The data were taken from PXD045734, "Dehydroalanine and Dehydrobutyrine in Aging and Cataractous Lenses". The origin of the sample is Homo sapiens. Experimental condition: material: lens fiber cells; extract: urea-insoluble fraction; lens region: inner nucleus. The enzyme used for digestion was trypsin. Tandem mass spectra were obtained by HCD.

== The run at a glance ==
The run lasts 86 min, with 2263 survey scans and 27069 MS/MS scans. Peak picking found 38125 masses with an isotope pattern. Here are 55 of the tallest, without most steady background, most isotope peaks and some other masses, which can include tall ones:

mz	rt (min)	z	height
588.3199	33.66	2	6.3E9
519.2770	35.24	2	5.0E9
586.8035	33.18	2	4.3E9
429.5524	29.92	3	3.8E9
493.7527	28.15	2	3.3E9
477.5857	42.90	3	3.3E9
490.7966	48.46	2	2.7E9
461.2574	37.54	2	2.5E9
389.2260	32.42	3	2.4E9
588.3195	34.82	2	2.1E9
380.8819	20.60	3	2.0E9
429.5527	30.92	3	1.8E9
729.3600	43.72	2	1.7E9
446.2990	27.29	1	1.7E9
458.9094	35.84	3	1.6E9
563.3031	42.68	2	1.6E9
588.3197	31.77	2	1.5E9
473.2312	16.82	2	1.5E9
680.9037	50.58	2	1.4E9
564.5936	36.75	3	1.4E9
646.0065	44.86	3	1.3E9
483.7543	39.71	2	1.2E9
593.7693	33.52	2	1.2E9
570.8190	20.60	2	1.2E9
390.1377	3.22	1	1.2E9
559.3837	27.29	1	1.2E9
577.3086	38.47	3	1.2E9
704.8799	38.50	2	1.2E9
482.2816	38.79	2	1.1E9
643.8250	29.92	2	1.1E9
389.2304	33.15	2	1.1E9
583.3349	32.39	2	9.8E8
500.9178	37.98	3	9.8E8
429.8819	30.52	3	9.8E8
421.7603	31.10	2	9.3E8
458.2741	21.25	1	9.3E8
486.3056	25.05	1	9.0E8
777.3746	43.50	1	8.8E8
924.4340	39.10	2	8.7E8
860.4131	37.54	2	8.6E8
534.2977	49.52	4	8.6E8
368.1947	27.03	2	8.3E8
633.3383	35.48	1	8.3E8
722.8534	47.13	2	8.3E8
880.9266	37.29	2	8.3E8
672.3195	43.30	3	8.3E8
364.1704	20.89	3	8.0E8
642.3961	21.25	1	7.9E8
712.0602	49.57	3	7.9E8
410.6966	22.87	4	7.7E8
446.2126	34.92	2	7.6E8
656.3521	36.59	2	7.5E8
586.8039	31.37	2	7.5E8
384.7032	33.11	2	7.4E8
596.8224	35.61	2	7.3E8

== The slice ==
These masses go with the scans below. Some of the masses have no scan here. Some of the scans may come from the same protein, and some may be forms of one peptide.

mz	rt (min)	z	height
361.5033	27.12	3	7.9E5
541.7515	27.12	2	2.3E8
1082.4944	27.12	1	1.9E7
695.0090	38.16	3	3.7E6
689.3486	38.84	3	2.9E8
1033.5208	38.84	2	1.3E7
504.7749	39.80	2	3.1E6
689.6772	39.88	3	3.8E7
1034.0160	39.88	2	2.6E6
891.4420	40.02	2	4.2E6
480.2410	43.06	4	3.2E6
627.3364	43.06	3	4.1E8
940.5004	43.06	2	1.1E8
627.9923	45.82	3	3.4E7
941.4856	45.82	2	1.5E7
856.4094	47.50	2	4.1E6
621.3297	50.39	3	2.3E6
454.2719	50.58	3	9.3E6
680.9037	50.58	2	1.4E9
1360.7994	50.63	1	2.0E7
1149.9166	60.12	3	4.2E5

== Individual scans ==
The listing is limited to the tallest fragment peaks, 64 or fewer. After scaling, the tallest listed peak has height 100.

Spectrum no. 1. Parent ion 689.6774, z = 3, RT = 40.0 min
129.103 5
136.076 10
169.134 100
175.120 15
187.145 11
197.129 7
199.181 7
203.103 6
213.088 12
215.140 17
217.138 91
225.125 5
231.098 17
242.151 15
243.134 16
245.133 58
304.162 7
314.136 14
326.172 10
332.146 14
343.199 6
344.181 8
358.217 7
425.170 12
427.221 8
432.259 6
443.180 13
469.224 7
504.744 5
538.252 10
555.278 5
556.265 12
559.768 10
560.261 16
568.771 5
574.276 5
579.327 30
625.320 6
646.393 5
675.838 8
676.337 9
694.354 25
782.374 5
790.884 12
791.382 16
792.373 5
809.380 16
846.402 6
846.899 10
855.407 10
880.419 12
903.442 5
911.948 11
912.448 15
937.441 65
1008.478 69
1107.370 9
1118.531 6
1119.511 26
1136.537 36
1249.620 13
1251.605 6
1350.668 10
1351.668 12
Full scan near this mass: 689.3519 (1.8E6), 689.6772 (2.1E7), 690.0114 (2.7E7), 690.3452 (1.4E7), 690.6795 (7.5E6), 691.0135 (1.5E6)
Top hit: LMLQ[+0.9840]TETIQAGADDFKER
Assignment confidence: secure, 98%
Alternative assignments: n/a
Interpreted peaks: 175.120 (y1), 187.145 (TI-CO internal), 197.129 (TI-H2O internal), 203.103 (Q[+0.9840]T-CO internal), 213.088 (Q[+0.9840]T-H2O internal), 215.140 (TI internal), 217.138 (a2), 231.098 (Q[+0.9840]T internal), 242.151 (IQ internal), 243.134 (LQ[+0.9840] internal), 245.133 (b2), 304.162 (y2), 314.136 (TET-H2O internal), 326.172 (LQ[+0.9840]T-H2O internal), 332.146 (TET internal), 343.199 (TIQ internal), 344.181 (LQ[+0.9840]T internal), 358.217 (b3), 432.259 (y3), 469.224 (y8^2+), 504.744 (y9^2+), 559.768 (y10-H2O^2+), 560.261 (y10-NH3^2+), 568.771 (y10^2+), 579.327 (y4), 625.320 (y11^2+), 675.838 (y12^2+), 676.337 (y12^2+ isotope), 694.354 (y5), 782.374 (y14-NH3^2+), 790.884 (y14^2+), 791.382 (y14^2+ isotope), 809.380 (y6), 846.402 (y15-H2O^2+), 846.899 (y15-NH3^2+), 855.407 (y15^2+), 880.419 (y7), 903.442 (y16-NH3^2+), 911.948 (y16^2+), 912.448 (y16^2+ isotope), 937.441 (y8), 1008.478 (y9), 1118.531 (y10-H2O), 1119.511 (y10-NH3), 1136.537 (y10), 1249.620 (y11), 1350.668 (y12), 1351.668 (y12 isotope)

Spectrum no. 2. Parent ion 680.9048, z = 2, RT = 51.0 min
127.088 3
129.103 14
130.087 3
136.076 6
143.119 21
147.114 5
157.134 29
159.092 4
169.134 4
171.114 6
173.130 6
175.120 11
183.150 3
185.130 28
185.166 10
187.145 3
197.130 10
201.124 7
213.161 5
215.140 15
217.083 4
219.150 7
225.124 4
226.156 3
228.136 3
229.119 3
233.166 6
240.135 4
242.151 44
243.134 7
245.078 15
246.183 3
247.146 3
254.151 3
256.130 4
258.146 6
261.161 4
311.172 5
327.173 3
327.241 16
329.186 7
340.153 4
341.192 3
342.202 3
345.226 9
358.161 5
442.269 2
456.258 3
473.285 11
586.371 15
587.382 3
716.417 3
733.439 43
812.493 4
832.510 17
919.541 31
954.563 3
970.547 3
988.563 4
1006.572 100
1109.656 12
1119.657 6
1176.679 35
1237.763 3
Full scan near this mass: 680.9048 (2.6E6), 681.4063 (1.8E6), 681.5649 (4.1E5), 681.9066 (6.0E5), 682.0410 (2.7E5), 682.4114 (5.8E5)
Top hit: ALGISSVFLQGLR
Assignment confidence: secure, 99%
Alternative assignments: n/a
Interpreted peaks: 143.119 (LG-CO internal), 157.134 (a2), 171.114 (LG internal), 173.130 (IS-CO internal), 175.120 (y1), 185.130 (b2), 201.124 (IS internal), 219.150 (VF-CO internal), 233.166 (FL-CO internal), 240.135 (GIS-H2O internal), 242.151 (b3), 247.146 (VF internal), 258.146 (GIS internal), 261.161 (FL internal), 345.226 (y3), 442.269 (b5), 456.258 (y4-NH3), 473.285 (y4), 586.371 (y5), 716.417 (y6-NH3), 733.439 (y6), 832.510 (y7), 919.541 (y8), 988.563 (y9-H2O), 1006.572 (y9), 1119.657 (y10), 1176.679 (y11)

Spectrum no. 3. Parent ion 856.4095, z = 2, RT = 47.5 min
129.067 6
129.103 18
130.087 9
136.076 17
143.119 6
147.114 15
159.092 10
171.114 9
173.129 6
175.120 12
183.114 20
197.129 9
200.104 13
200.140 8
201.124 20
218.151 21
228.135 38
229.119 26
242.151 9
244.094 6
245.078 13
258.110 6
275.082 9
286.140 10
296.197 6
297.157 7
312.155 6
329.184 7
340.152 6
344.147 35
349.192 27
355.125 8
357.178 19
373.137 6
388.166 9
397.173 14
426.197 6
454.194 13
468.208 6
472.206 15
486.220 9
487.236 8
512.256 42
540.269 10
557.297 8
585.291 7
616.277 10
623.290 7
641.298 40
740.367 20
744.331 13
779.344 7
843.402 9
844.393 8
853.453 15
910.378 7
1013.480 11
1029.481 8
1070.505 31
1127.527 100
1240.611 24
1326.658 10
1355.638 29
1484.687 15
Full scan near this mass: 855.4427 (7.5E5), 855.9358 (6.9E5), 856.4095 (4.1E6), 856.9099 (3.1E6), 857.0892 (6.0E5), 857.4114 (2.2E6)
Top hit: GAVEDLGGC[+57.0215]LVEYMAK
Assignment confidence: secure, 99%
Alternative assignments: n/a
Interpreted peaks: 129.067 (b2), 129.103 (y1-H2O), 130.087 (y1-NH3), 136.076 (imm Y), 143.119 (AV-CO internal), 147.114 (y1), 171.114 (AV internal), 200.140 (a3), 201.124 (y2-NH3), 218.151 (y2), 228.135 (b3), 229.119 (VE internal), 245.078 (ED internal), 275.082 (GGC[+57.0215] internal), 286.140 (DLG internal), 329.184 (a4), 344.147 (VED internal), 349.192 (y3), 357.178 (b4), 388.166 (LGGC[+57.0215] internal), 454.194 (b5-H2O), 472.206 (b5), 512.256 (y4), 557.297 (a6), 585.291 (b6), 623.290 (y5-H2O), 641.298 (y5), 740.367 (y6), 853.453 (y7), 1013.480 (y8), 1070.505 (y9), 1127.527 (y10), 1240.611 (y11), 1355.638 (y12), 1484.687 (y13)

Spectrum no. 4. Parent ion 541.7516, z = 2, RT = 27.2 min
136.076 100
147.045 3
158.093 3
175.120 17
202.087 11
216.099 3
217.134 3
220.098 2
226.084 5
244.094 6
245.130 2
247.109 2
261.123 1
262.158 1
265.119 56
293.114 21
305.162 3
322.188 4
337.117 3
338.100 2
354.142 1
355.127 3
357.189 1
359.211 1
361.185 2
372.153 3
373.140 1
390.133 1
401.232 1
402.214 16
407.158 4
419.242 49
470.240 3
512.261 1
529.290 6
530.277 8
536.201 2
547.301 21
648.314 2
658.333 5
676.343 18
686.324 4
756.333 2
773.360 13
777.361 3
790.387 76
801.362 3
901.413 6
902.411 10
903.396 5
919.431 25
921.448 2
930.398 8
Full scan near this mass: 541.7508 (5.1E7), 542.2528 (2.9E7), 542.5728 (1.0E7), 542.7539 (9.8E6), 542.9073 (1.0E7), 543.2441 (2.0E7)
Top hit: YENEQPFR
Assignment confidence: secure, 99%
Alternative assignments: n/a
Interpreted peaks: 136.076 (imm Y), 158.093 (y1-NH3), 175.120 (y1), 216.099 (EN-CO internal), 217.134 (PF-CO internal), 226.084 (EN-H2O internal), 244.094 (EN internal), 245.130 (PF internal), 265.119 (a2), 293.114 (b2), 305.162 (y2-NH3), 322.188 (y2), 354.142 (NEQ-H2O internal), 355.127 (ENE-H2O internal), 372.153 (NEQ internal), 373.140 (ENE internal), 390.133 (b3-NH3), 401.232 (y3-H2O), 402.214 (y3-NH3), 407.158 (b3), 419.242 (y3), 529.290 (y4-H2O), 530.277 (y4-NH3), 536.201 (b4), 547.301 (y4), 658.333 (y5-H2O), 676.343 (y5), 773.360 (y6-NH3), 790.387 (y6), 901.413 (y7-H2O), 902.411 (y7-NH3), 919.431 (y7)

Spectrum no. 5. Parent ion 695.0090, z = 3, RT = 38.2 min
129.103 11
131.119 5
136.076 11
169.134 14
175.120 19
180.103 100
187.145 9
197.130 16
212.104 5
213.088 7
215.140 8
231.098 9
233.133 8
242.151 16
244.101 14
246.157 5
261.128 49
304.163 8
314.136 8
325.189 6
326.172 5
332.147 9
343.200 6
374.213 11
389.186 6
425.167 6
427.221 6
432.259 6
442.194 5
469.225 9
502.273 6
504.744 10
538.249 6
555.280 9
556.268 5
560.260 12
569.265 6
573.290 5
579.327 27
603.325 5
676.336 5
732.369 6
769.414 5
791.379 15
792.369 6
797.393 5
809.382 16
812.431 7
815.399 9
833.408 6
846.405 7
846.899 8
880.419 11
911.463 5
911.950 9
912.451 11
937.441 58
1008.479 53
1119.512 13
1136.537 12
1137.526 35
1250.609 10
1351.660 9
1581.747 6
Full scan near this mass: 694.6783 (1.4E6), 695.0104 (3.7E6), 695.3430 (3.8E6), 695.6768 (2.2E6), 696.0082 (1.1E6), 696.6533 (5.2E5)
Against scan 1, the neutral mass is about 15.99 Da heavier. Shared peaks include scan 1's y4, y6, y7, y8, y8^2+, y9, y9^2+ and y16^2+. Shifted by that mass: scan 1's b2 to 261.128, b3 to 374.213.
Top hit: LM[+15.9949]LQTETIQ[+0.9840]AGADDFKER
Assignment confidence: secure, 99%
Alternative assignments: n/a
Interpreted peaks: 175.120 (y1), 187.145 (TI-CO internal), 197.130 (b2-CH4SO), 213.088 (TE-H2O internal), 215.140 (TI internal), 231.098 (TE internal), 233.133 (a2), 242.151 (LQ internal), 261.128 (b2), 304.163 (y2), 314.136 (TET-H2O internal), 325.189 (LQT-H2O internal), 332.147 (TET internal), 343.200 (LQT internal), 374.213 (b3), 389.186 (M[+15.9949]LQ internal), 432.259 (y3), 469.225 (y8^2+), 502.273 (b4), 504.744 (y9^2+), 560.260 (y10-H2O^2+), 569.265 (y10^2+), 579.327 (y4), 603.325 (b5), 676.336 (y12^2+), 732.369 (b6), 769.414 (b7-CH4SO), 791.379 (y14^2+), 809.382 (y6), 815.399 (b7-H2O), 833.408 (b7), 846.405 (y15-H2O^2+), 846.899 (y15-NH3^2+), 880.419 (y7), 911.950 (y16^2+), 912.451 (y16^2+ isotope), 937.441 (y8), 1008.479 (y9), 1119.512 (y10-H2O), 1137.526 (y10), 1250.609 (y11), 1351.660 (y12), 1581.747 (y14)

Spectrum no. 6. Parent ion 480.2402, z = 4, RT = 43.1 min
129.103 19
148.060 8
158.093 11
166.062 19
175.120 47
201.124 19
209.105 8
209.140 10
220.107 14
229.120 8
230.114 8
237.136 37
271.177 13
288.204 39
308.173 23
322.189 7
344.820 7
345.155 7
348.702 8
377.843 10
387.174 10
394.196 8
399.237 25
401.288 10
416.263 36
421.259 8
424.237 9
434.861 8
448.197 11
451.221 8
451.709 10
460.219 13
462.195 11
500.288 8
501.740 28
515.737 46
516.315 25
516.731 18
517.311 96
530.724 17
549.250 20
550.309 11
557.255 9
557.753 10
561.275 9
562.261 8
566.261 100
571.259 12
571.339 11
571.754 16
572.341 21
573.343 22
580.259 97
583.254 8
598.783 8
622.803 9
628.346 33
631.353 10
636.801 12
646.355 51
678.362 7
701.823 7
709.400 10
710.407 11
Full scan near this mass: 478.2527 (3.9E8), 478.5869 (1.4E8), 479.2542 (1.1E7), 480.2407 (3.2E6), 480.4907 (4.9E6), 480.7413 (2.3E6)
Top hit: unidentified

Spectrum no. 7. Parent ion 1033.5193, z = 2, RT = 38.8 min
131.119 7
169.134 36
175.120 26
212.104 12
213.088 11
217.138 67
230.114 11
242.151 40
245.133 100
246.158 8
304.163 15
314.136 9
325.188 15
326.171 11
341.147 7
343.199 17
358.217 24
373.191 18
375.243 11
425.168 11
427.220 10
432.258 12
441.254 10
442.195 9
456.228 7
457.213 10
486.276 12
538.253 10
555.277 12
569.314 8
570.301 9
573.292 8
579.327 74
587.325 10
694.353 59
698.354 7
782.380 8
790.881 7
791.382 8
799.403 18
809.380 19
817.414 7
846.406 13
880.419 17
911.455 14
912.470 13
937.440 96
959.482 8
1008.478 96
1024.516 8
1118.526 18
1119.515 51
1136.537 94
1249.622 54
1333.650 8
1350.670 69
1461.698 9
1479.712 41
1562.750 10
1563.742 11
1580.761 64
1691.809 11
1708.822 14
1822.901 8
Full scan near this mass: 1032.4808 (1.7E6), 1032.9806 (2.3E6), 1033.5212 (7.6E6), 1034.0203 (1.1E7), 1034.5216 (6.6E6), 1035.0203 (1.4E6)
Against scan 1, this peptide measures about 0.99 Da lighter. Recurring here: scan 1's y6, y7, y8, y9, y10, y11, y12 and y14^2+. Moved by the same mass, divided by the ion's charge: that scan's y16^2+ to 911.455.
Top hit: LMLQTETIQAGADDFKER
Assignment confidence: secure, 99%
Alternative assignments: n/a
Interpreted peaks: 175.120 (y1), 212.104 (QT-H2O internal), 217.138 (a2), 230.114 (QT internal), 242.151 (LQ internal), 245.133 (b2), 304.163 (y2), 325.188 (LQT-H2O internal), 343.199 (LQT internal), 358.217 (b3), 373.191 (MLQ internal), 432.258 (y3), 486.276 (b4), 569.314 (b5-H2O), 570.301 (b5-NH3), 579.327 (y4), 587.325 (b5), 694.353 (y5), 698.354 (b6-H2O), 790.881 (y14^2+), 791.382 (y14^2+ isotope), 799.403 (b7-H2O), 809.380 (y6), 817.414 (b7), 846.406 (y15-NH3^2+), 880.419 (y7), 911.455 (y16^2+), 937.440 (y8), 1008.478 (y9), 1024.516 (prec-H2O^2+), 1118.526 (y10-H2O), 1119.515 (y10-NH3), 1136.537 (y10), 1249.622 (y11), 1333.650 (y12-NH3), 1350.670 (y12), 1461.698 (y13-H2O), 1479.712 (y13), 1562.750 (y14-H2O), 1563.742 (y14-NH3), 1580.761 (y14), 1708.822 (y15)

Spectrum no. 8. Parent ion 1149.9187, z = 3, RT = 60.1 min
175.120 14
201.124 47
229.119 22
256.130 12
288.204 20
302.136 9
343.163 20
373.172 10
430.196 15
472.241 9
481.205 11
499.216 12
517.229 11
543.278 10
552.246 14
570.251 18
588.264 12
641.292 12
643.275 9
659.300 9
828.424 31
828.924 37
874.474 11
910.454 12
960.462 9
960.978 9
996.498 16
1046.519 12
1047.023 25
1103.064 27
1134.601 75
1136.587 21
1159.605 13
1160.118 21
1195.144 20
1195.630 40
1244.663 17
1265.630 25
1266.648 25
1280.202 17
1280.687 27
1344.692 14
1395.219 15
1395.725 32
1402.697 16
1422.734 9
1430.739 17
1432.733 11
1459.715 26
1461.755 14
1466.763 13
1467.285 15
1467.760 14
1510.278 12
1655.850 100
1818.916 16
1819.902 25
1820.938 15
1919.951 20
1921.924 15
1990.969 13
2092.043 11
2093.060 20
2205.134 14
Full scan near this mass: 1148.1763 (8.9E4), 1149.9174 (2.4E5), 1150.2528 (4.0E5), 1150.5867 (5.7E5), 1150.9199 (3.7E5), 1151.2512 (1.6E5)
Top hit: DLGGSSAATEAVAILTATYPVGHMPYGWLTEIR
Assignment confidence: secure, 99%
Alternative assignments: n/a
Interpreted peaks: 175.120 (y1), 201.124 (a2), 229.119 (b2), 288.204 (y2), 302.136 (ATE internal), 343.163 (b4), 373.172 (AATE internal), 430.196 (b5), 499.216 (b6-H2O), 517.229 (b6), 570.251 (b7-H2O), 588.264 (b7), 641.292 (b8-H2O), 659.300 (b8), 828.424 (y14^2+), 828.924 (y14^2+ isotope), 874.474 (y7), 960.462 (y16^2+), 1046.519 (y18^2+), 1047.023 (y18^2+ isotope), 1103.064 (y19^2+), 1134.601 (y9), 1159.605 (y20^2+), 1195.144 (y21^2+), 1244.663 (y22^2+), 1265.630 (y10), 1344.692 (y24^2+), 1395.219 (y25^2+), 1395.725 (y25^2+ isotope), 1402.697 (y11), 1430.739 (y26^2+), 1459.715 (y12), 1655.850 (y14), 1818.916 (y15), 1919.951 (y16), 1990.969 (y17), 2092.043 (y18), 2093.060 (y18 isotope), 2205.134 (y19)

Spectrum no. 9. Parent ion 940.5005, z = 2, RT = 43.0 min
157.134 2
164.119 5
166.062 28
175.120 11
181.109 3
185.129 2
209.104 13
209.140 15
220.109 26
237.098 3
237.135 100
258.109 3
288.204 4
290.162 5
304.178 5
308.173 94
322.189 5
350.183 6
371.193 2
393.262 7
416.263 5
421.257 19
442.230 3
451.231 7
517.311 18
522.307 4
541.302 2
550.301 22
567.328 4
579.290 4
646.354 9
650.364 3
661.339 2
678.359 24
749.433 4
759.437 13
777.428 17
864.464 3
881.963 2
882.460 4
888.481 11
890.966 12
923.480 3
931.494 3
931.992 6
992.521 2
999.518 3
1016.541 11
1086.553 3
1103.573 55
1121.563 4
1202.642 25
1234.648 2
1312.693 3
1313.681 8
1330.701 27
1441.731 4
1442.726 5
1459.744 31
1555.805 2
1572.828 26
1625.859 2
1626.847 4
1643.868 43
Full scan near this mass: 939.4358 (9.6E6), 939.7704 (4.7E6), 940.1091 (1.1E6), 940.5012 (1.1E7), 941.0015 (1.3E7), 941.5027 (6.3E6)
Top hit: VHALEQVSQELETQLR
Assignment confidence: secure, 99%
Alternative assignments: n/a
Interpreted peaks: 157.134 (AL-CO internal), 175.120 (y1), 181.109 (HA-CO internal), 185.129 (AL internal), 209.104 (HA internal), 209.140 (a2), 237.135 (b2), 258.109 (EQ internal), 288.204 (y2), 290.162 (b3-H2O), 308.173 (b3), 322.189 (HAL internal), 371.193 (LEQ internal), 393.262 (a4), 416.263 (y3), 421.257 (b4), 442.230 (ALEQ internal), 451.231 (HALE internal), 517.311 (y4), 522.307 (a5), 550.301 (b5), 646.354 (y5), 650.364 (a6), 661.339 (b6-NH3), 678.359 (b6), 749.433 (a7), 759.437 (y6), 777.428 (b7), 864.464 (b8), 881.963 (y15-H2O^2+), 882.460 (y15-NH3^2+), 888.481 (y7), 890.966 (y15^2+), 931.494 (prec-H2O^2+), 931.992 (prec-NH3^2+), 992.521 (b9), 999.518 (y8-NH3), 1016.541 (y8), 1086.553 (y9-NH3), 1103.573 (y9), 1121.563 (b10), 1202.642 (y10), 1234.648 (b11), 1312.693 (y11-H2O), 1313.681 (y11-NH3), 1330.701 (y11), 1441.731 (y12-H2O), 1442.726 (y12-NH3), 1459.744 (y12), 1555.805 (y13-NH3), 1572.828 (y13), 1625.859 (y14-H2O), 1626.847 (y14-NH3), 1643.868 (y14)

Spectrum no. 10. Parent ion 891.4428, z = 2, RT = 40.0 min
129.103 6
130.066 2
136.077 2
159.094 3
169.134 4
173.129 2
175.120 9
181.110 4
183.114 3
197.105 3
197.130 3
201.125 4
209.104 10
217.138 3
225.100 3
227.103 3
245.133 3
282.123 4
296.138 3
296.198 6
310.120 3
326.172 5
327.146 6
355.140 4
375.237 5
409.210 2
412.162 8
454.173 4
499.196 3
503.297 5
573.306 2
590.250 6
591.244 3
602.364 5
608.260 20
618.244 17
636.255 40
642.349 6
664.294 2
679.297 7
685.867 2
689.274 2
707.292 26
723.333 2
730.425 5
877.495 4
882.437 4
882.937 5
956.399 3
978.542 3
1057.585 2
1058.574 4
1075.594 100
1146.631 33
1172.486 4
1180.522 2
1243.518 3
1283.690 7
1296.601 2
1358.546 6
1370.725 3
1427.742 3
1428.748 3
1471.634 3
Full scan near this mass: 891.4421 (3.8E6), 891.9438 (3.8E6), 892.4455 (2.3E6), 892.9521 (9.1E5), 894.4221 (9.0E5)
Top hit: unassigned

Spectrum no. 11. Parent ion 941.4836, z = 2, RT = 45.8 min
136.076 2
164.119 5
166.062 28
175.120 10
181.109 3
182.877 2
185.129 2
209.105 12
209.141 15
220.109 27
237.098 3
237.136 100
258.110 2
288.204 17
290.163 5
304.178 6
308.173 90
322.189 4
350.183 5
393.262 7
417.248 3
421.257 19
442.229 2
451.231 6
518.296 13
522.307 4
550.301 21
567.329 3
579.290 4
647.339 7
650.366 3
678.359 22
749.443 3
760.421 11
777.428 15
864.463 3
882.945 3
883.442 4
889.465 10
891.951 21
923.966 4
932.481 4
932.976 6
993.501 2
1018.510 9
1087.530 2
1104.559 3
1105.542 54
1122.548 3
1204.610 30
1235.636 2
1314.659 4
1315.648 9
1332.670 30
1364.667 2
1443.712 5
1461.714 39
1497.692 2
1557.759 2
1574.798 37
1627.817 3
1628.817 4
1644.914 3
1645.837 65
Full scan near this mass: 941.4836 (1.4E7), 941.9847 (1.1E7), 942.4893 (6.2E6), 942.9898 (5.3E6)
Relative to scan 9, this peptide measures about 1.97 Da heavier. The peaks in common include that scan's b3, b4, b5, b6, b7, b8, y1 and y2. Moved by the same mass: scan 9's y8 to 1018.510, y9 to 1105.542, y10 to 1204.610, y11 to 1332.670, y12 to 1461.714.
Top hit: VHALEQVSQ[+0.9840]ELETQ[+0.9840]LR
Assignment confidence: secure, 99%
Alternative assignments: n/a
Interpreted peaks: 175.120 (y1), 181.109 (HA-CO internal), 185.129 (AL internal), 209.105 (HA internal), 209.141 (a2), 237.136 (b2), 258.110 (EQ internal), 288.204 (y2), 290.163 (b3-H2O), 308.173 (b3), 322.189 (HAL internal), 393.262 (a4), 417.248 (y3), 421.257 (b4), 442.229 (ALEQ internal), 451.231 (HALE internal), 518.296 (y4), 522.307 (a5), 550.301 (b5), 647.339 (y5), 650.366 (a6), 678.359 (b6), 760.421 (y6), 777.428 (b7), 864.463 (b8), 882.945 (y15-H2O^2+), 883.442 (y15-NH3^2+), 889.465 (y7), 891.951 (y15^2+), 932.481 (prec-H2O^2+), 932.976 (prec-NH3^2+), 993.501 (b9), 1018.510 (y8), 1087.530 (y9-H2O), 1105.542 (y9), 1122.548 (b10), 1204.610 (y10), 1235.636 (b11), 1314.659 (y11-H2O), 1315.648 (y11-NH3), 1332.670 (y11), 1364.667 (b12), 1443.712 (y12-H2O), 1461.714 (y12), 1557.759 (y13-NH3), 1574.798 (y13), 1627.817 (y14-H2O), 1628.817 (y14-NH3), 1645.837 (y14)

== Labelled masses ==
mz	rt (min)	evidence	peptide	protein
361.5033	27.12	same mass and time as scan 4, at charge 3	YENEQPFR	BFSP2
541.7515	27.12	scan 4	YENEQPFR	BFSP2
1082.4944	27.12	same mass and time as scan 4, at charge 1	YENEQPFR	BFSP2
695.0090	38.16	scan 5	LM[+15.9949]LQTETIQ[+0.9840]AGADDFKER	BFSP2
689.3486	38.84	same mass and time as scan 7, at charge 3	LMLQTETIQAGADDFKER	BFSP2
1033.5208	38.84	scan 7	LMLQTETIQAGADDFKER	BFSP2
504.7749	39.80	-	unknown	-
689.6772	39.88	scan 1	LMLQ[+0.9840]TETIQAGADDFKER	BFSP2
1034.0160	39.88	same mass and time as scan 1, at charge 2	LMLQ[+0.9840]TETIQAGADDFKER	BFSP2
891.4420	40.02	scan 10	unknown	-
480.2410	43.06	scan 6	unknown	-
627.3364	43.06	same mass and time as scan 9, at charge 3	VHALEQVSQELETQLR	BFSP2
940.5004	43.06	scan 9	VHALEQVSQELETQLR	BFSP2
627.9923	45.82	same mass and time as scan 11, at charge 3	VHALEQVSQ[+0.9840]ELETQ[+0.9840]LR	BFSP2
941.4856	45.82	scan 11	VHALEQVSQ[+0.9840]ELETQ[+0.9840]LR	BFSP2
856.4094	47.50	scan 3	GAVEDLGGC[+57.0215]LVEYMAK	BFSP2
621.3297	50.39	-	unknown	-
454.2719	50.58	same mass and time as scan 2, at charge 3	ALGISSVFLQGLR	BFSP2
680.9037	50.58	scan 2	ALGISSVFLQGLR	BFSP2
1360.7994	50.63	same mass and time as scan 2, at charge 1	ALGISSVFLQGLR	BFSP2
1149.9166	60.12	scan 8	DLGGSSAATEAVAILTATYPVGHMPYGWLTEIR	ANKH

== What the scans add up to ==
- Scans 1, 2, 3, 4, 5, 7, 9 and 11: 5 peptides of Phakinin (BFSP2, Q13515). These scans cover residues 77-89, 106-137 and 174-199 of its 415 residues.